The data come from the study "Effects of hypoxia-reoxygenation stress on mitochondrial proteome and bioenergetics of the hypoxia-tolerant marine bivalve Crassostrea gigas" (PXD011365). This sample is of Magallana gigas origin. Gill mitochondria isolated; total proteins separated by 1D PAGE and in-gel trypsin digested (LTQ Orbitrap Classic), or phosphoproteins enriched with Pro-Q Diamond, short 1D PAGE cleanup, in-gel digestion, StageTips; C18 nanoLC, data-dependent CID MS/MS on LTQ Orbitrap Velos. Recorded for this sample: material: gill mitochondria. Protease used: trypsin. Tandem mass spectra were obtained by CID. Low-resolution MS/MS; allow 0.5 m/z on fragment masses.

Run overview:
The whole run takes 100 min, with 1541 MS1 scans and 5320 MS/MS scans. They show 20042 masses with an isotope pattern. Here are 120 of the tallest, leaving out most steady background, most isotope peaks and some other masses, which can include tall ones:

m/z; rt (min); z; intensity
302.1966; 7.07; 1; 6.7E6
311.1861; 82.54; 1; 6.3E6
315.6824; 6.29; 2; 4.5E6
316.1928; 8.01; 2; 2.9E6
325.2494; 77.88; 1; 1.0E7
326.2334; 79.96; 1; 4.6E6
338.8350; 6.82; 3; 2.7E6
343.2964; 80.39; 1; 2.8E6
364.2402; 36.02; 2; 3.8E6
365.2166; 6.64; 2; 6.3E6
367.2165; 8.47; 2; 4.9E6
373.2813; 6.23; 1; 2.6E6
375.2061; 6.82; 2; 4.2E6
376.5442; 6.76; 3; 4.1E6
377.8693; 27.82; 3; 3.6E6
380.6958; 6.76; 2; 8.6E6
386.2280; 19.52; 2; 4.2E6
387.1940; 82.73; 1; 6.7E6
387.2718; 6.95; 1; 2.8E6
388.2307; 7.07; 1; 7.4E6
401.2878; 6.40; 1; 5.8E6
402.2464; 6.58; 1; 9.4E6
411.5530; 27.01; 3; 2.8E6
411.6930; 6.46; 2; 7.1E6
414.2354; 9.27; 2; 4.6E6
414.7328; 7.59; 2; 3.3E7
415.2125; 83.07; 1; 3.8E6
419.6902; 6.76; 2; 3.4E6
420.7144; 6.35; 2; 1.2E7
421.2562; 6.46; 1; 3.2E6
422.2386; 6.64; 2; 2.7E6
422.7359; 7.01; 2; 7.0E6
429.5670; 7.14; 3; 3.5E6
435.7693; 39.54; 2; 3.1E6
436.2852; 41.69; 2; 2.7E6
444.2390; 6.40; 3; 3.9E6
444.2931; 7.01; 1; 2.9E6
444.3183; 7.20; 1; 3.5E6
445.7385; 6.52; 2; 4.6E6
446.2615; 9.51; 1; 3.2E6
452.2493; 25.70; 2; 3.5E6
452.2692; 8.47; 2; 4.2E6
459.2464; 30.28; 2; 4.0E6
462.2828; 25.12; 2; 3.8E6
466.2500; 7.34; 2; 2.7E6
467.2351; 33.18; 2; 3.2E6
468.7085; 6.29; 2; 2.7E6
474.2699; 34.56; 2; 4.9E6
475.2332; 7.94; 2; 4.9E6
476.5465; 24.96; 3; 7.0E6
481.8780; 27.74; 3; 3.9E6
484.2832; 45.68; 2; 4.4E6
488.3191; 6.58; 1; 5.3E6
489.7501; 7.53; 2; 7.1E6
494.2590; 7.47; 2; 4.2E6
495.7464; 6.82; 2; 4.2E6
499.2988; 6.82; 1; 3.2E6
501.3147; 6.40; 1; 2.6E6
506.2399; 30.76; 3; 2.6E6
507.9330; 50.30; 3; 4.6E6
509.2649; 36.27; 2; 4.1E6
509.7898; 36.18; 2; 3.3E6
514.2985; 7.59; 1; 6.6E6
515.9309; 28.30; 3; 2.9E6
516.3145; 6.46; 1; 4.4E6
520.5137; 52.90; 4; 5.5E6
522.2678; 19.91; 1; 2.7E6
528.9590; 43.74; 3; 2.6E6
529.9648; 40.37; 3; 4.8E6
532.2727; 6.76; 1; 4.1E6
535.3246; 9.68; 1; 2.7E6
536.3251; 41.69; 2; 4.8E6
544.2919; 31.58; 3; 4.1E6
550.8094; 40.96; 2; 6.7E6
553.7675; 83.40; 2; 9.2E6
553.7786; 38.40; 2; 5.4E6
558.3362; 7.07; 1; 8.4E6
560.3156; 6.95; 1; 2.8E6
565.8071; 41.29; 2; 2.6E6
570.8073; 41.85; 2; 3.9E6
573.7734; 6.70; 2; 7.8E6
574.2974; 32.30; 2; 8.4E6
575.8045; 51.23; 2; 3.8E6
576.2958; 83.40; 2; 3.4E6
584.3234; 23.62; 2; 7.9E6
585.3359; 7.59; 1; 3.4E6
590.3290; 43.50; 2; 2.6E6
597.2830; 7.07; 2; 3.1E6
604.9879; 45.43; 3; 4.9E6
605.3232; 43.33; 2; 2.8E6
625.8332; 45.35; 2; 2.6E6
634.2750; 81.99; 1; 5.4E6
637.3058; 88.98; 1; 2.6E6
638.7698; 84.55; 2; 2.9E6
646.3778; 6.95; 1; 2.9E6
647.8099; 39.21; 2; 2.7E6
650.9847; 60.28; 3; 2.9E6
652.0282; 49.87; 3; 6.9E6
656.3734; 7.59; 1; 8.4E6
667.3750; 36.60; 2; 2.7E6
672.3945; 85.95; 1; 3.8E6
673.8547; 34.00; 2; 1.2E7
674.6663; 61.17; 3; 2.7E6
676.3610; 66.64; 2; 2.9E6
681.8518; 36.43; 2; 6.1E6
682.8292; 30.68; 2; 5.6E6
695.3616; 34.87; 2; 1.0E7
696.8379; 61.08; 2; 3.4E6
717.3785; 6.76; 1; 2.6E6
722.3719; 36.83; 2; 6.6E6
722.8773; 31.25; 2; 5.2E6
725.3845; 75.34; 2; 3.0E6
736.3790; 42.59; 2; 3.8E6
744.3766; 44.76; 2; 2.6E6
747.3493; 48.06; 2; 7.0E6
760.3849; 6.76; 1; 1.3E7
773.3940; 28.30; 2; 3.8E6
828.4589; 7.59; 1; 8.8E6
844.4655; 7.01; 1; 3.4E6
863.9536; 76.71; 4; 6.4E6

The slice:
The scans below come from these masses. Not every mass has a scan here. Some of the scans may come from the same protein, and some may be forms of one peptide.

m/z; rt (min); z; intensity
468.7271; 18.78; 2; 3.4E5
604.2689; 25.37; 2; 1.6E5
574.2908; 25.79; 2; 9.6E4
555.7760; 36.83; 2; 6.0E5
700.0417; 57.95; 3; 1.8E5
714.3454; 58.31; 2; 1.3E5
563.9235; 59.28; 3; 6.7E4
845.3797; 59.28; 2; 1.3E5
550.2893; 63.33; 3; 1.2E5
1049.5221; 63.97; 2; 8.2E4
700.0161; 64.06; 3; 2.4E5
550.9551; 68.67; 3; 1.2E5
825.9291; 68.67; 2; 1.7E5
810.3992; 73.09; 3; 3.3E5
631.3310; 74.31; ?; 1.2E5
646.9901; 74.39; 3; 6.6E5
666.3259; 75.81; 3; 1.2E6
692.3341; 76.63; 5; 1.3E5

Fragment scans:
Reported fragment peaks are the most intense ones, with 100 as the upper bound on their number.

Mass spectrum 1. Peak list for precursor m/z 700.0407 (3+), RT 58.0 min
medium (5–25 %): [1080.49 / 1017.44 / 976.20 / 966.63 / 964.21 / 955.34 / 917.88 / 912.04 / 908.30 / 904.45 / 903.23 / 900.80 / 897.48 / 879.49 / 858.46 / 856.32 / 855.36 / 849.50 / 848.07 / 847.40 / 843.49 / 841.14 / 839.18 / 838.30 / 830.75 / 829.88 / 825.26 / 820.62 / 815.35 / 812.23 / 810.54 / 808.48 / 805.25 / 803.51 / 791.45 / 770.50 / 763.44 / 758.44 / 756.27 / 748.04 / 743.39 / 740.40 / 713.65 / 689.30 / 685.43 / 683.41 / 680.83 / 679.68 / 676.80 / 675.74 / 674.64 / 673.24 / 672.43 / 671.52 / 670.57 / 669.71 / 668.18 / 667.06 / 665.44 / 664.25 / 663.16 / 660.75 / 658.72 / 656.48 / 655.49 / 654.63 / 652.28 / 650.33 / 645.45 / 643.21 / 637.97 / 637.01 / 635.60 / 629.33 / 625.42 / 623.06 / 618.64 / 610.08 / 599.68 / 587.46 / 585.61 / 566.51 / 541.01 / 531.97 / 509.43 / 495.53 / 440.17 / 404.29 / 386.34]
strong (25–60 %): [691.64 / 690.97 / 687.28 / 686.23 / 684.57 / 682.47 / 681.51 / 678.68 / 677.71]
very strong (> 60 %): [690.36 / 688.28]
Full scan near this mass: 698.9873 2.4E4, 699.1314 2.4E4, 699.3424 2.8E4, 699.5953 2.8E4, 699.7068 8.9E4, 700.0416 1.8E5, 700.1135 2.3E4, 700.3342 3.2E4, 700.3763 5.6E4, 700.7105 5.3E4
ID: AVLQELHLLNSNM(ox)TIEQK with an M+1 precursor
Est. probability: 99%
From: Small ribosomal subunit protein mS31 (A0A8W8JDX6, Magallana gigas)
Identified fragments: 976.20 [b17(2+)], 667.06 [b12(2+)], 912.04 [b16(2+)], 964.21 [y16(2+)], 740.40 [b13(2+)], 404.29 [y3], 566.51 [b10(2+)], 509.43 [b9(2+)], 610.08 [b11(2+)], 843.49 [y14(2+)], 879.49 [y7], 791.45 [b7], 1080.49 [y9]

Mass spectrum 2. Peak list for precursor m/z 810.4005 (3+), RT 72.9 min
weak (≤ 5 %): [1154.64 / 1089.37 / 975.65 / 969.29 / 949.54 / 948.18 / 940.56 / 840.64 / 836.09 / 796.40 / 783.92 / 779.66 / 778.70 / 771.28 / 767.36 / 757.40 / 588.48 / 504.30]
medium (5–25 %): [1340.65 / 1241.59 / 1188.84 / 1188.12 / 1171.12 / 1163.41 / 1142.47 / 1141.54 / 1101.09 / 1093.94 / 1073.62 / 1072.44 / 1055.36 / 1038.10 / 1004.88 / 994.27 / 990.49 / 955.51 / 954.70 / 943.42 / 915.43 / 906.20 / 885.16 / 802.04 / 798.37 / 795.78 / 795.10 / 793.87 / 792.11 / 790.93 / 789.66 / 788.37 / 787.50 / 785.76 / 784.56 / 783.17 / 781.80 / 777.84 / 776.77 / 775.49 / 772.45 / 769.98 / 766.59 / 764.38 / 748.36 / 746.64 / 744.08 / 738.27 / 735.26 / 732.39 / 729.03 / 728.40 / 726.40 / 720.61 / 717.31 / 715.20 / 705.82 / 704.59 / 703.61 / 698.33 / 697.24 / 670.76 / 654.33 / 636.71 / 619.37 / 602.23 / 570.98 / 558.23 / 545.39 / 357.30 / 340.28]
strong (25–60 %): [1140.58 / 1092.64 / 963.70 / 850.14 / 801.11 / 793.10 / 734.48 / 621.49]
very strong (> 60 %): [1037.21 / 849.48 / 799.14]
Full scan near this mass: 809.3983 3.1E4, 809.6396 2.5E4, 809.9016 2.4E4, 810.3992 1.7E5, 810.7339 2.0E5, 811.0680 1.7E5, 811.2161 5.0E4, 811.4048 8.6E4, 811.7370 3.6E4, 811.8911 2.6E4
ID: NNQM(ox)DISGNVVTPEEFLQHLK
Est. probability: 99%
From: Nodal modulator 3 (CGI_10024118, K1Q4H2, Magallana gigas)
Identified fragments: 1037.21 [y18(2+)], 849.48 [y15(2+)], 1140.58 [y9], 963.70 [y17(2+)], 621.49 [y10(2+)], 734.48 [y19(3+)], 906.20 [y16(2+)], 570.98 [y9(2+)], 772.45 [y20(3+)], 1241.59 [y10], 777.84 [y13(2+)], 1101.09 [y19(2+)], 715.20 [b6-17], 670.76 [y11(2+)], 1141.54 [y9 M+1], 732.39 [b6], 990.49 [b9], 720.61 [y12(2+)], 1340.65 [y11], 1089.37 [b10], 504.30 [b4]

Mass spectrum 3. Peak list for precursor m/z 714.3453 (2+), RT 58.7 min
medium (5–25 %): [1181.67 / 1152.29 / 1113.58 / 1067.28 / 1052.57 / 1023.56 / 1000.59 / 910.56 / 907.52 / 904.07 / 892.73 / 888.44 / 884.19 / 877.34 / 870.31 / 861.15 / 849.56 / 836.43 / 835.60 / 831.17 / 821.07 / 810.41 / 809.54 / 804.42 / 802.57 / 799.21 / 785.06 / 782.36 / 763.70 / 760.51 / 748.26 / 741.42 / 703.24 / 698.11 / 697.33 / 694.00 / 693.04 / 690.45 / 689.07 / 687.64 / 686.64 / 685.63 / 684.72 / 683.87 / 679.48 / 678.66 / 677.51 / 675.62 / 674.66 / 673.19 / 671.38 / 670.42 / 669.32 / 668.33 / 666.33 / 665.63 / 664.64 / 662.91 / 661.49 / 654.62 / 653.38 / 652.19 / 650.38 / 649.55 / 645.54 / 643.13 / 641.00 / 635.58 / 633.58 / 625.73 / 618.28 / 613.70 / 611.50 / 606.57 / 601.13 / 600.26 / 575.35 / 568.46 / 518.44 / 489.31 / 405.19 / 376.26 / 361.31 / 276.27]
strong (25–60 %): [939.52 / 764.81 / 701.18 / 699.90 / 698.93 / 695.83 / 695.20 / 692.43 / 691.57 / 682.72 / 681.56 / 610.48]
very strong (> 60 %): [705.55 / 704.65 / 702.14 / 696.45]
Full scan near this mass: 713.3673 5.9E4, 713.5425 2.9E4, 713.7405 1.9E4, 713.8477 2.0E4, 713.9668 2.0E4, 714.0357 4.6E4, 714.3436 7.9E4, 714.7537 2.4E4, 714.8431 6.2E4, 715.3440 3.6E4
ID: M(ox)VEIEEYLETR
Est. probability: 99%
From: Small ribosomal subunit protein mS31 (A0A8W8JDX6, Magallana gigas)
Identified fragments: 939.52 [y7], 681.56 [y5], 810.41 [y6], 1181.67 [y9], 1052.57 [y8], 376.26 [b3], 405.19 [y3], 1023.56 [b8], 618.28 [b5], 518.44 [y4], 641.00 [y10(2+)], 276.27 [y2], 600.26 [b5-18], 910.56 [b7], 489.31 [b4]

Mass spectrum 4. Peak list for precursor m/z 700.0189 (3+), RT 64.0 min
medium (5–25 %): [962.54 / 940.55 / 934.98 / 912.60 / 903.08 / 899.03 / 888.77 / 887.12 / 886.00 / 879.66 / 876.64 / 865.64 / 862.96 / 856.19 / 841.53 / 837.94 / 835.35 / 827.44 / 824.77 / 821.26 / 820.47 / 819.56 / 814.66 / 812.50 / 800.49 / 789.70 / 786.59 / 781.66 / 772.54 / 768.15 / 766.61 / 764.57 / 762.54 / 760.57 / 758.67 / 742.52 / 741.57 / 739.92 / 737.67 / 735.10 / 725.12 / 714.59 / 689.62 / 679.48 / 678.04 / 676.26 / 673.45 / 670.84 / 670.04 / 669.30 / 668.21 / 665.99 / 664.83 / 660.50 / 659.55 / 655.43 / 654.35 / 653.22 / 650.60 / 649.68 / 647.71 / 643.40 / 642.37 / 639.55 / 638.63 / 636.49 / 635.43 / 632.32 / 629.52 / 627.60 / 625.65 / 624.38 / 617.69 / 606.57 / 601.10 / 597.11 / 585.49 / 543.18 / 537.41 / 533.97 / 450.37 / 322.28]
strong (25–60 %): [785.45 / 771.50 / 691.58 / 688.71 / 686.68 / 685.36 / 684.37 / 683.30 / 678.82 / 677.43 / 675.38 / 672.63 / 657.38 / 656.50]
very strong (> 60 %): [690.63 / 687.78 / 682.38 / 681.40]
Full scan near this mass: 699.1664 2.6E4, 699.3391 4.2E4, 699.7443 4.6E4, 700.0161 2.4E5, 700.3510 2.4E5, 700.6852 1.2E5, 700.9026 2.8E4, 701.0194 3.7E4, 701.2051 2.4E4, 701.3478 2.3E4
ID: EVTVQNAPVM(ox)DITFSQFR
Est. probability: 99%
From: Nodal modulator 3 (CGI_10024118, K1Q4H2, Magallana gigas)
Identified fragments: 684.37 [y5], 678.82 [y11(2+)], 785.45 [y6], 771.50 [y13(2+)], 962.54 [b17(2+)], 714.59 [y12(2+)], 537.41 [y4], 786.59 [y6 M+1], 742.52 [b7], 322.28 [y2], 450.37 [y3]

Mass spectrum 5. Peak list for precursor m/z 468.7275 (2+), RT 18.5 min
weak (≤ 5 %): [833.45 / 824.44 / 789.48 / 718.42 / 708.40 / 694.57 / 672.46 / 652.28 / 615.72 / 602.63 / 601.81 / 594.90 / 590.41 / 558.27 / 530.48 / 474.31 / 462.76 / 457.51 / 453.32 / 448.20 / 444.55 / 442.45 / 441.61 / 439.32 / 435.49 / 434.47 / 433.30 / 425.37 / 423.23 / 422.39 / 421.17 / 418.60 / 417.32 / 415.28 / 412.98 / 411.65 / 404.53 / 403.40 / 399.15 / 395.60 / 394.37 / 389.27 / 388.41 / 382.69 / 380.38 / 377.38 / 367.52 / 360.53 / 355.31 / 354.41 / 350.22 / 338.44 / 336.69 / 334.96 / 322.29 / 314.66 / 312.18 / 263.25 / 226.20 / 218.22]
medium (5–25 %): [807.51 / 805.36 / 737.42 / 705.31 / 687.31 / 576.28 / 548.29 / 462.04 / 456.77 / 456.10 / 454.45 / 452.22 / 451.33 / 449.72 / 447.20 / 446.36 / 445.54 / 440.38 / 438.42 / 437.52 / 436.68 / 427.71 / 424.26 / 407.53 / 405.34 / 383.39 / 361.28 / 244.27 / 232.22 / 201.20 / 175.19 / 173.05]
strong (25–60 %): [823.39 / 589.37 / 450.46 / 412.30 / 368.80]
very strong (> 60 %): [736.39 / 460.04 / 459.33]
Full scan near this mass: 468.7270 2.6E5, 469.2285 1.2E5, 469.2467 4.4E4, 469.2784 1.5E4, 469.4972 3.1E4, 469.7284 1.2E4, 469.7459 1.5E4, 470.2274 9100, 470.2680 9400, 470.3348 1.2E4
ID: ISM(ox)DLEGR
Est. probability: 99%
From: Neuroglian (A0A8W8M0R5, Magallana gigas)
Identified fragments: 459.33 [prec-18(2+)], 736.39 [y6], 823.39 [y7], 589.37 [y5], 368.80 [y6(2+)], 412.30 [y7(2+)], 361.28 [y3], 232.22 [y2], 201.20 [b2], 705.31 [b6], 576.28 [b5], 175.19 [y1], 737.42 [y6 M+1], 718.42 [y6-18], 824.44 [y7 M+1], 474.31 [y4], 590.41 [y5 M+1]

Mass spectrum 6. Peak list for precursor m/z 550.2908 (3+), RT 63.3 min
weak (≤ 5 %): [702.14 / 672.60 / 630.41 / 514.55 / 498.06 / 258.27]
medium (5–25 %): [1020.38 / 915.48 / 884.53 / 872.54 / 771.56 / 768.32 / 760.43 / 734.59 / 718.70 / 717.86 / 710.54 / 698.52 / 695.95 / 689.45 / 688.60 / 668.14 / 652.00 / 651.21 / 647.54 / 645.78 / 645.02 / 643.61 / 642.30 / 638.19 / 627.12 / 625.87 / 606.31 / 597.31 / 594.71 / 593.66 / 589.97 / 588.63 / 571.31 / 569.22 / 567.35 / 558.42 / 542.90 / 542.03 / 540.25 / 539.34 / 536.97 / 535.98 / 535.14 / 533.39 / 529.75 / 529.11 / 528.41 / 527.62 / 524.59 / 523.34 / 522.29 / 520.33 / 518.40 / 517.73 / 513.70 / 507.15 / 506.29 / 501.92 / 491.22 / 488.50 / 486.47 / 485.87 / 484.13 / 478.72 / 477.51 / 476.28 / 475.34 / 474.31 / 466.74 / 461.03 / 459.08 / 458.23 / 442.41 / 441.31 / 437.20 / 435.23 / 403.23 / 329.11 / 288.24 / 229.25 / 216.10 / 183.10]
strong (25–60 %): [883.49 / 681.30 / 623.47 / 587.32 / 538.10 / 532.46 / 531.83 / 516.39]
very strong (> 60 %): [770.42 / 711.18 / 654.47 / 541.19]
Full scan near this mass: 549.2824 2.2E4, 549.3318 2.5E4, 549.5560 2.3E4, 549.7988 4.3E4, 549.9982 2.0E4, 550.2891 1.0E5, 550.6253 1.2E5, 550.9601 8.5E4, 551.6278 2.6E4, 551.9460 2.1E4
ID: LDLGGDSKEFALDIR
Est. probability: 99%
From: UDP-glucose:glycoprotein glucosyltransferase 1 (CGI_10019410, K1RTD6, Magallana gigas)
Identified fragments: 711.18 [y13(2+)], 654.47 [y12(2+)], 516.39 [y4], 531.83 [b10(2+)], 681.30 [b13(2+)], 587.32 [y5], 540.25 [y9(2+)], 625.87 [y11(2+)], 288.24 [y2], 567.35 [b11(2+)], 403.23 [y3], 768.32 [y14(2+) or b8-18], 734.59 [y6], 915.48 [b9], 229.25 [b2], 571.31 [b6]

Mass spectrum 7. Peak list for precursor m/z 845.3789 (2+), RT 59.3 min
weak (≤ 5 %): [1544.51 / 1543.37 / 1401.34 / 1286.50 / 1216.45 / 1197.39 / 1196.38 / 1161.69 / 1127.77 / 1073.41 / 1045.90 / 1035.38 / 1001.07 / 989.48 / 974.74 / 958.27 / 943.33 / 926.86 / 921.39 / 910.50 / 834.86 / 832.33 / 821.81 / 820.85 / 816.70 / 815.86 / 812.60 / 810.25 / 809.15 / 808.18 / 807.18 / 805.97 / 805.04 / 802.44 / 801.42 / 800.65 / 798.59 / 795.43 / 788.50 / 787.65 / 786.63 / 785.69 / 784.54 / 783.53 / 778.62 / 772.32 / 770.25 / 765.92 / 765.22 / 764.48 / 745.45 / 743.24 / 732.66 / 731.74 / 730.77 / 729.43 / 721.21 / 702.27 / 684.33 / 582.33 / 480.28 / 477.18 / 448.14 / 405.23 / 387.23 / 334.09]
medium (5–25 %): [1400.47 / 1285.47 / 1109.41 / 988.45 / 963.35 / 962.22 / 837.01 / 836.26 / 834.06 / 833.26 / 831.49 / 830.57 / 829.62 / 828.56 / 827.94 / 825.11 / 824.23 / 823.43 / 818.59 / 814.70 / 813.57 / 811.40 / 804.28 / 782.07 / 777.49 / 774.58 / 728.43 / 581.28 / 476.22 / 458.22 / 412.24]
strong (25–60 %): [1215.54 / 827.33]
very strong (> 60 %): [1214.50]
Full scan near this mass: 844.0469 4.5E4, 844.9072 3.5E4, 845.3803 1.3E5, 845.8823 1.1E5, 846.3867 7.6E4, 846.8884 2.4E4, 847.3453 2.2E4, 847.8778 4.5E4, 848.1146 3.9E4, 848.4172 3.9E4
ID: ASMDAPEFLM(ox)TDFAK
Est. probability: 99%
From: E1 ubiquitin-activating enzyme (A0A8W8LQR4, Magallana gigas)
Identified fragments: 1214.50 [y10], 1215.54 [y10 M+1], 476.22 [b5], 836.26 [prec-18(2+)], 823.43 [y7-18], 728.43 [y6], 988.45 [y8], 962.22 [b9], 1285.47 [y11], 458.22 [b5-18], 963.35 [b9 M+1], 581.28 [y5], 1109.41 [b10], 989.48 [y8 M+1], 729.43 [y6 M+1], 477.18 [b5 M+1], 387.23 [b4-18], 405.23 [b4], 702.27 [b7], 480.28 [y4], 684.33 [b7-18], 1286.50 [y11 M+1], 448.14 [a5]

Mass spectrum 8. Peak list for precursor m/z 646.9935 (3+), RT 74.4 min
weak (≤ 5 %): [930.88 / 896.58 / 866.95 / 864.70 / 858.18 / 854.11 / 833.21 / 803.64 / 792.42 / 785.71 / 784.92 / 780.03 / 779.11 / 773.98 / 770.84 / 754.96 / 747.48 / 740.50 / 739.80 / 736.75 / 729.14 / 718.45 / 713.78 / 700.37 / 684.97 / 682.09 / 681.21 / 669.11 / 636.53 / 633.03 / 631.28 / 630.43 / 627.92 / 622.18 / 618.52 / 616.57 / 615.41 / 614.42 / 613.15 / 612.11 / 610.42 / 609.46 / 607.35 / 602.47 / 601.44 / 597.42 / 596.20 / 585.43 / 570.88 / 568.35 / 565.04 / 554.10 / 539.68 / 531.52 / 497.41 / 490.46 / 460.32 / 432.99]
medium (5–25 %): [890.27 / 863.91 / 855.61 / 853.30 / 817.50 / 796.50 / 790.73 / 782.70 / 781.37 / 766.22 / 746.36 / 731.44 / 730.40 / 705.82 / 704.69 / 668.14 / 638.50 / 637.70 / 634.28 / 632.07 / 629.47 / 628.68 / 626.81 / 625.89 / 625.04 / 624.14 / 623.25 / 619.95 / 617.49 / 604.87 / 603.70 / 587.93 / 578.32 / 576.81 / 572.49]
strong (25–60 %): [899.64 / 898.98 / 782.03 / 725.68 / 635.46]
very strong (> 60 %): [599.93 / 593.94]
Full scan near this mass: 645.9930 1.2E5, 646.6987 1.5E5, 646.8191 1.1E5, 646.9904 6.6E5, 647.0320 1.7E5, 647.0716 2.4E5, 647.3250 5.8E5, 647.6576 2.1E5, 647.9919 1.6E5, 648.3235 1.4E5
ID: AASM(ox)IDEVLERVEM(ox)SVK
Est. probability: 99%
From: Small ribosomal subunit protein mS31 (A0A8W8JDX6, Magallana gigas)
Identified fragments: 599.93 [y15(3+)], 898.98 [y15(2+)], 725.68 [y12(2+)], 782.03 [y13(2+)], 855.61 [y14(2+)]

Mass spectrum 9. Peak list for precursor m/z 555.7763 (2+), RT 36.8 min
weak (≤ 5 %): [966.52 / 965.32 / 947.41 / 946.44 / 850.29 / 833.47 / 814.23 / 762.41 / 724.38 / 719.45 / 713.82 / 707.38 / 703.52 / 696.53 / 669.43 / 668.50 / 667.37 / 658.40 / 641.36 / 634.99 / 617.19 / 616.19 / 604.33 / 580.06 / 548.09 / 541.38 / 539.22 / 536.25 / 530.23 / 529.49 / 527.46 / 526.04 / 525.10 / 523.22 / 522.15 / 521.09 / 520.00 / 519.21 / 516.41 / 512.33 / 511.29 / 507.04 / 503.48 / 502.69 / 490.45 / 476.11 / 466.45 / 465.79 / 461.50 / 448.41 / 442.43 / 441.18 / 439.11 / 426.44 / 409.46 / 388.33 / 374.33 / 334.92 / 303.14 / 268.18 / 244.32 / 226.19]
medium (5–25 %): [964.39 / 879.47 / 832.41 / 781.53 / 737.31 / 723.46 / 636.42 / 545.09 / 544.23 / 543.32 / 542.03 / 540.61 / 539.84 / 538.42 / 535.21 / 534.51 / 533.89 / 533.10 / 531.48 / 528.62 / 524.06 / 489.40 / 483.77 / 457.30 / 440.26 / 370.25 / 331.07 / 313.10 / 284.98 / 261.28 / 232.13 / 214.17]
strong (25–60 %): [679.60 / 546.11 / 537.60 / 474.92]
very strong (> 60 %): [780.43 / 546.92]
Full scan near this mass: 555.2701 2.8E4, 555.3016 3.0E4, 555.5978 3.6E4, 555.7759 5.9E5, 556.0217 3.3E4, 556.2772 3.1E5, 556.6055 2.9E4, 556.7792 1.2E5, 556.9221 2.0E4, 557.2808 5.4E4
ID: SGSVGSFDLNK
Est. probability: 99%
From: Nodal modulator 3 (CGI_10024118, K1Q4H2, Magallana gigas)
Identified fragments: 546.92 [prec-18(2+)], 780.43 [y7], 474.92 [y9-18(2+) or b6], 723.46 [y6], 313.10 [b4-18], 636.42 [y5], 879.47 [y8], 832.41 [b9-18], 483.77 [y9(2+)], 489.40 [y4], 214.17 [b3-18], 331.07 [b4], 781.53 [y7 M+1], 370.25 [b5-18], 457.30 [b6-18], 737.31 [b8], 232.13 [b3], 964.39 [b10], 261.28 [y2], 762.41 [y7-18], 833.47 [b9-18 M+1], 388.33 [b5], 374.33 [y3], 604.33 [b7-18], 724.38 [y6 M+1], 946.44 [b10-18], 490.45 [y4 M+1]

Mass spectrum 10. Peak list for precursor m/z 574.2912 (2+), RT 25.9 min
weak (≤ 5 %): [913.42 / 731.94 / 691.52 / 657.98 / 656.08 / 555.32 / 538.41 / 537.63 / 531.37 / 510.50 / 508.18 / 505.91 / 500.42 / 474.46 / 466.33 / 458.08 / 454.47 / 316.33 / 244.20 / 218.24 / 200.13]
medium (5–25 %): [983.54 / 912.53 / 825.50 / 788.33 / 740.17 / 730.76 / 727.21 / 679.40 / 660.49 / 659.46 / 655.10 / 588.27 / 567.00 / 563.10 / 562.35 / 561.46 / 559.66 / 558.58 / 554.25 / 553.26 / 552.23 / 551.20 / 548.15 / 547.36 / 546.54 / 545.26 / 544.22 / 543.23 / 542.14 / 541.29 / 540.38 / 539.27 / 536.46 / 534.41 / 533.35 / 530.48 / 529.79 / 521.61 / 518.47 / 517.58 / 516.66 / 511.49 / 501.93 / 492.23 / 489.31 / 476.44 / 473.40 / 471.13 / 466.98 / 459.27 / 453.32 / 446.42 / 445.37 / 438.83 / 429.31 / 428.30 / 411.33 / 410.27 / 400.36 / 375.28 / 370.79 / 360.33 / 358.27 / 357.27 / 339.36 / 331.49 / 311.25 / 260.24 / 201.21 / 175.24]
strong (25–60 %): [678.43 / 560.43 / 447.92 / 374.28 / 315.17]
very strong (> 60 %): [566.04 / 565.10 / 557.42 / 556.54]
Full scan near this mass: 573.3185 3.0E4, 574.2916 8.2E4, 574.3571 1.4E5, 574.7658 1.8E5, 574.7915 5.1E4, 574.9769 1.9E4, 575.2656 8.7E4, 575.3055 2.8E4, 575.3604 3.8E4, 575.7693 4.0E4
ID: DTNSAVSLGQR
Est. probability: 99%
From: 3-hydroxyisobutyrate dehydrogenase (A0A8W8NEE1, Magallana gigas)
Identified fragments: 565.10 [prec-18(2+)], 560.43 [y5], 659.46 [y6], 561.46 [y5 M+1], 360.33 [y3], 471.13 [b5-18], 400.36 [b4-18 or y8-18(2+)], 489.31 [b5], 588.27 [b6], 473.40 [y4], 660.49 [y6 M+1], 788.33 [b8], 175.24 [y1]

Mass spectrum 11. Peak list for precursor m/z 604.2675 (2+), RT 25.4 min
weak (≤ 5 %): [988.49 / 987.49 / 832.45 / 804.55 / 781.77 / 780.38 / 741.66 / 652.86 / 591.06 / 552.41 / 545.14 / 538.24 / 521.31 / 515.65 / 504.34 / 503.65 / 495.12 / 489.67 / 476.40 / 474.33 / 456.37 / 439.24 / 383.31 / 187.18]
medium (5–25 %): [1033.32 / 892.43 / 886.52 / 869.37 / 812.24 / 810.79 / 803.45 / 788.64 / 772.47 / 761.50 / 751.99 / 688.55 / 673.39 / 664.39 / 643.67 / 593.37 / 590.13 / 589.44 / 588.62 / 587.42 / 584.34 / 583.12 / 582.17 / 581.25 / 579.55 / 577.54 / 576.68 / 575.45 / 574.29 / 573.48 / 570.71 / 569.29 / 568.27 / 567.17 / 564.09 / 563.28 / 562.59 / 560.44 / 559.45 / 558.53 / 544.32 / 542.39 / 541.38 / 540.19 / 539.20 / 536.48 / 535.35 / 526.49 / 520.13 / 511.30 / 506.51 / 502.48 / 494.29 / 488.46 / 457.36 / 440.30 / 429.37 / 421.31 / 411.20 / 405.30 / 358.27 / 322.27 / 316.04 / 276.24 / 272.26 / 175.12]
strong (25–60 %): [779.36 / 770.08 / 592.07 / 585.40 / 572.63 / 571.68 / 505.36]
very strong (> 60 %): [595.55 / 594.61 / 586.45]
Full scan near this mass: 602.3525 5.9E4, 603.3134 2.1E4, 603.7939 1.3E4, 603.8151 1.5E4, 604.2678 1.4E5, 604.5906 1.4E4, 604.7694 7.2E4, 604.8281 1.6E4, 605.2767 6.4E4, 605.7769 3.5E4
ID: ADELDENVM(ox)R
Est. probability: 99%
From: a variant or close relative of E1 ubiquitin-activating enzyme (A0A8W8LQR4, Magallana gigas)
Identified fragments: 779.36 [y6], 664.39 [y5], 535.35 [y4], 892.43 [y7], 544.32 [b5], 322.27 [y2], 316.04 [b3], 429.37 [b4], 511.30 [y8(2+)], 673.39 [b6], 411.20 [b4-18], 421.31 [y3], 175.12 [y1], 869.37 [b8-17], 536.48 [y4 M+1], 886.52 [b8], 187.18 [b2], 780.38 [y6 M+1], 545.14 [b5 M+1]

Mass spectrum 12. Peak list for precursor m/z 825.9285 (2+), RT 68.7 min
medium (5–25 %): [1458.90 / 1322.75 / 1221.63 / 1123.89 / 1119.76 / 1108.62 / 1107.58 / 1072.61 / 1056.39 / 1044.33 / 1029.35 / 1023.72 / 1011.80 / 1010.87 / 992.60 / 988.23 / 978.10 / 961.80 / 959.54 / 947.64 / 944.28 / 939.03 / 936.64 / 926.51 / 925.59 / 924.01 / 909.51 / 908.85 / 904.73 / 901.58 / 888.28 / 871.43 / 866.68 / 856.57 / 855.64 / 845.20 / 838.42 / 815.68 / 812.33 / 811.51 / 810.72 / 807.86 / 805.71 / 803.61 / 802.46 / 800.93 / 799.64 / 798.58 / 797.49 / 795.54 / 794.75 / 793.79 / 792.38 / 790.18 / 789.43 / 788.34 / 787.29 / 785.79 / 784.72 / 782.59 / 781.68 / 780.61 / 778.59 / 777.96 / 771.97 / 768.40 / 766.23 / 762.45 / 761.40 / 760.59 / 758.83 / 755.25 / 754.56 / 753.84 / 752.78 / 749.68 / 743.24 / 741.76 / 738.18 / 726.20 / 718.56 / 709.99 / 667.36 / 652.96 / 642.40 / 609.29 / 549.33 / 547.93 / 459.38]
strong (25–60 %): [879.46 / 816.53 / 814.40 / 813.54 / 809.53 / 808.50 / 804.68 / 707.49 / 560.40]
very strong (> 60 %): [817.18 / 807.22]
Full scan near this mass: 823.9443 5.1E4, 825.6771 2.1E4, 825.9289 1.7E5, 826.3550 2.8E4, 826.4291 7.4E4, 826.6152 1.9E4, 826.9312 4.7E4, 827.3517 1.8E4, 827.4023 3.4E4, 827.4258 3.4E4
ID: QSLTNDITAFTNAVR
Est. probability: 99%
From: Integrin beta (A0A8W8MG07, Magallana gigas)
Identified fragments: 817.18 [prec-18(2+)], 879.46 [y8], 707.49 [y6], 560.40 [y5], 992.60 [y9], 778.59 [y7], 642.40 [b6-17], 1107.58 [y10], 718.56 [y13(2+)], 459.38 [y4], 1221.63 [y11], 926.51 [b9-18], 1322.75 [y12], 1108.62 [y10 M+1]

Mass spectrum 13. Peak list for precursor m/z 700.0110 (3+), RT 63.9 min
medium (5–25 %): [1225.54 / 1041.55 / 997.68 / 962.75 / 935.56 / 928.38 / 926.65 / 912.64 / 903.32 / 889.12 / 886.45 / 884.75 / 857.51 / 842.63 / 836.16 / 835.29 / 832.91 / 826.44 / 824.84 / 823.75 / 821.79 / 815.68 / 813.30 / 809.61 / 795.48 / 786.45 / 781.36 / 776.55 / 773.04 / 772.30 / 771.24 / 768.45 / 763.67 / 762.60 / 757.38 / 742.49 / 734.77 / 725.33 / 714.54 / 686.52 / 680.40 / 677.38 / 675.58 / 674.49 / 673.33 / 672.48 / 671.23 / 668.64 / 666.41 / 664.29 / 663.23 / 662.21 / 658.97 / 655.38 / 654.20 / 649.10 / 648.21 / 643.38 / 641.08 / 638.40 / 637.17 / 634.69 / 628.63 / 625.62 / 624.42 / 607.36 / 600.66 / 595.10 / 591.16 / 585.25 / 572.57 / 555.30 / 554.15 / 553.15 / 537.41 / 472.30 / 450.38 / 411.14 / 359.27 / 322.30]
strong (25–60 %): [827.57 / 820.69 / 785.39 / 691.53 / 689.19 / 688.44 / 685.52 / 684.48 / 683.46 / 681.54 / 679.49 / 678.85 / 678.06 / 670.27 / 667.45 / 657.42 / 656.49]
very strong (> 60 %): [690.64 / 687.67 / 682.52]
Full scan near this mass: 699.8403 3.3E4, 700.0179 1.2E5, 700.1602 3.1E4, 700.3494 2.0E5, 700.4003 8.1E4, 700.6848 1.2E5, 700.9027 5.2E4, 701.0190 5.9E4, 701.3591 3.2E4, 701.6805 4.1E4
The same precursor as scan 4 and at about the same time. The peaks in common include scan 4's b17(2+), y2, y3, y4, y5, y6, y11(2+) and y12(2+).
ID: EVTVQNAPVM(ox)DITFSQFR
Est. probability: 90%
From: Nodal modulator 3 (CGI_10024118, K1Q4H2, Magallana gigas)
Identified fragments: 785.39 [y6], 684.48 [y5], 678.85 [y11(2+)], 537.41 [y4], 322.30 [y2], 786.45 [y6 M+1], 889.12 [b16(2+)], 962.75 [b17(2+)], 742.49 [b7], 450.38 [y3], 781.36 [b14(2+)], 714.54 [y12(2+)], 935.56 [y16(2+)]

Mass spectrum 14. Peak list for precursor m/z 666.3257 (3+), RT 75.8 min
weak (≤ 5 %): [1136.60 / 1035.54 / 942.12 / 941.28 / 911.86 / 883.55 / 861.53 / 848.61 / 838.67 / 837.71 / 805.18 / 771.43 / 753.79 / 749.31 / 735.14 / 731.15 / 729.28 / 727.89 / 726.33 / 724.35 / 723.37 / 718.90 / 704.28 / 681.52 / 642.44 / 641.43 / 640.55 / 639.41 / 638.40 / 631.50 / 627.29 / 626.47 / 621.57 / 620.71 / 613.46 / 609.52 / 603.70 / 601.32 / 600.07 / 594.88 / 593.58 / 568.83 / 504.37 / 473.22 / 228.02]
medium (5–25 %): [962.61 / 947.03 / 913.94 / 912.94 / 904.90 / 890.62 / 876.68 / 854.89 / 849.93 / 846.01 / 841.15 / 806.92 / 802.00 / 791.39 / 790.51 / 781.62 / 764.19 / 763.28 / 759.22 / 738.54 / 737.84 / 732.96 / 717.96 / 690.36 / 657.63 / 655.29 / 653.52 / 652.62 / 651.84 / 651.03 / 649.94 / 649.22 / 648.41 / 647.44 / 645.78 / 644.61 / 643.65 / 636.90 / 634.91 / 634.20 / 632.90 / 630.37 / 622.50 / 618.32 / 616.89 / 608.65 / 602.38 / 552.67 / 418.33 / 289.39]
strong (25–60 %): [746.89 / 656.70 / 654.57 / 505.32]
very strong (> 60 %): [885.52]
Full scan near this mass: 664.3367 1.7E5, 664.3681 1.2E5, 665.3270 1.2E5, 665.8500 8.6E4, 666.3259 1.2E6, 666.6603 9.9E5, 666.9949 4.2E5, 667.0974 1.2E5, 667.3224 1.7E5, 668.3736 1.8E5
ID: NLADEIHELTDQLSEGGR
Est. probability: 99%
From: Myosin heavy chain, striated muscle (CGI_10022093, K1RSS3, Magallana gigas)
Identified fragments: 885.52 [y16(2+)], 746.89 [b13(2+)], 505.32 [y5], 656.70 [b6], 876.68 [y16-18(2+)], 690.36 [b12(2+)], 849.93 [y15(2+)], 657.63 [b6 M+1], 790.51 [b14(2+)], 618.32 [y6], 781.62 [b14-18(2+)], 854.89 [b15(2+)], 418.33 [y4], 737.84 [b13-18(2+)], 962.61 [y9], 289.39 [y3], 861.53 [y8], 1136.60 [b10], 1035.54 [b9]

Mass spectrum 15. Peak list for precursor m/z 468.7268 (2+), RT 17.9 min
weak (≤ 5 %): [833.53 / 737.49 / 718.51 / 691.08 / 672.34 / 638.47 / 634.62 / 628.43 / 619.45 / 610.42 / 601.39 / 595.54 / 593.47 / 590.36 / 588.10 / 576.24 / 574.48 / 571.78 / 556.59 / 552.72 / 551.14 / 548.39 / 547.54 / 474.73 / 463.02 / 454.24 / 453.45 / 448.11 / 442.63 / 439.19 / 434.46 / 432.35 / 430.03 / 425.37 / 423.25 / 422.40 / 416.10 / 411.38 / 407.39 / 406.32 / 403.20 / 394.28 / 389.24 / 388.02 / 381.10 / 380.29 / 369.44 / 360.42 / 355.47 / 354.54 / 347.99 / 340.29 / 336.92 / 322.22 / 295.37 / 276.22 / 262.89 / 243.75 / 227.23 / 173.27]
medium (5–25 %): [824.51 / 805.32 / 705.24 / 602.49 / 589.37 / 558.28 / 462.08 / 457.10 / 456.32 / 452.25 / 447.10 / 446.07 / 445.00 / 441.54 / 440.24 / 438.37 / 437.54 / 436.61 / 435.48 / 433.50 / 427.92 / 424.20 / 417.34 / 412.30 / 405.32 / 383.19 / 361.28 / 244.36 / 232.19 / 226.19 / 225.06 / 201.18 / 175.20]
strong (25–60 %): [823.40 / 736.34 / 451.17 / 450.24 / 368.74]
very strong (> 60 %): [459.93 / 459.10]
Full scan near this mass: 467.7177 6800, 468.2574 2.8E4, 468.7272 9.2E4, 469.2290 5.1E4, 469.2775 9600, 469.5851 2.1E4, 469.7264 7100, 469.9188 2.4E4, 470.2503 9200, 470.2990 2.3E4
Same precursor as scan 5. Shared peaks include that scan's y1, y2, y3, y5, y6, y6(2+), y7 and y7(2+).
ID: ISM(ox)DLEGR
Est. probability: 99%
From: Neuroglian (A0A8W8M0R5, Magallana gigas)
Identified fragments: 459.93 [prec-18(2+)], 736.34 [y6], 823.40 [y7], 368.74 [y6(2+)], 589.37 [y5], 412.30 [y7(2+)], 361.28 [y3], 232.19 [y2], 456.32 [y4-18], 201.18 [b2], 175.20 [y1], 824.51 [y7 M+1], 558.28 [b5-18], 576.24 [b5], 737.49 [y6 M+1], 590.36 [y5 M+1], 173.27 [a2]

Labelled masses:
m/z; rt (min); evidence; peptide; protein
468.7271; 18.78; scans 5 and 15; ISM(ox)DLEGR; Neuroglian (A0A8W8M0R5)
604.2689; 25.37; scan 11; ADELDENVM(ox)R; a variant or close relative of E1 ubiquitin-activating enzyme (A0A8W8LQR4)
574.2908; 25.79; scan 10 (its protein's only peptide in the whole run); DTNSAVSLGQR; 3-hydroxyisobutyrate dehydrogenase (A0A8W8NEE1) (rests on one peptide)
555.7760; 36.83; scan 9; SGSVGSFDLNK; Nodal modulator 3 (K1Q4H2)
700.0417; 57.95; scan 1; AVLQELHLLNSNM(ox)TIEQK with an M+1 precursor; Small ribosomal subunit protein mS31 (A0A8W8JDX6)
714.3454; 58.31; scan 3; M(ox)VEIEEYLETR; Small ribosomal subunit protein mS31 (A0A8W8JDX6)
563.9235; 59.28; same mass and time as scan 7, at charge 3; ASMDAPEFLM(ox)TDFAK; E1 ubiquitin-activating enzyme (A0A8W8LQR4)
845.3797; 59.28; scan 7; ASMDAPEFLM(ox)TDFAK; E1 ubiquitin-activating enzyme (A0A8W8LQR4)
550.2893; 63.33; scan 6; LDLGGDSKEFALDIR; UDP-glucose:glycoprotein glucosyltransferase 1 (K1RTD6)
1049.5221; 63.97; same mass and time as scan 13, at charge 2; EVTVQNAPVM(ox)DITFSQFR; Nodal modulator 3 (K1Q4H2)
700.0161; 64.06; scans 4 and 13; EVTVQNAPVM(ox)DITFSQFR; Nodal modulator 3 (K1Q4H2)
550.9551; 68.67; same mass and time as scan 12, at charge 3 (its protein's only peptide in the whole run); QSLTNDITAFTNAVR; Integrin beta (A0A8W8MG07) (rests on one peptide)
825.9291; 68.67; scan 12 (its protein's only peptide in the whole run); QSLTNDITAFTNAVR; Integrin beta (A0A8W8MG07) (rests on one peptide)
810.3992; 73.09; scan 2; NNQM(ox)DISGNVVTPEEFLQHLK; Nodal modulator 3 (K1Q4H2)
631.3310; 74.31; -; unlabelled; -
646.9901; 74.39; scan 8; AASM(ox)IDEVLERVEM(ox)SVK; Small ribosomal subunit protein mS31 (A0A8W8JDX6)
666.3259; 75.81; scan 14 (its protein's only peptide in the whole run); NLADEIHELTDQLSEGGR; Myosin heavy chain, striated muscle (K1RSS3) (rests on one peptide)
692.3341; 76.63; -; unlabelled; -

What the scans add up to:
- Scans 1, 3 and 8: 3 peptides of Small ribosomal subunit protein mS31 (A0A8W8JDX6, Magallana gigas). These scans cover residues 451-461, 682-699 and 819-835 of its 1473 residues.
- Scans 2, 4, 9 and 13: 3 peptides of Nodal modulator 3 (CGI_10024118, K1Q4H2, Magallana gigas). These scans cover residues 611-628, 736-746 and 1139-1159 of its 1316 residues.
- Scans 7 and 11: 2 peptides of E1 ubiquitin-activating enzyme (A0A8W8LQR4, Magallana gigas) or of its close relatives.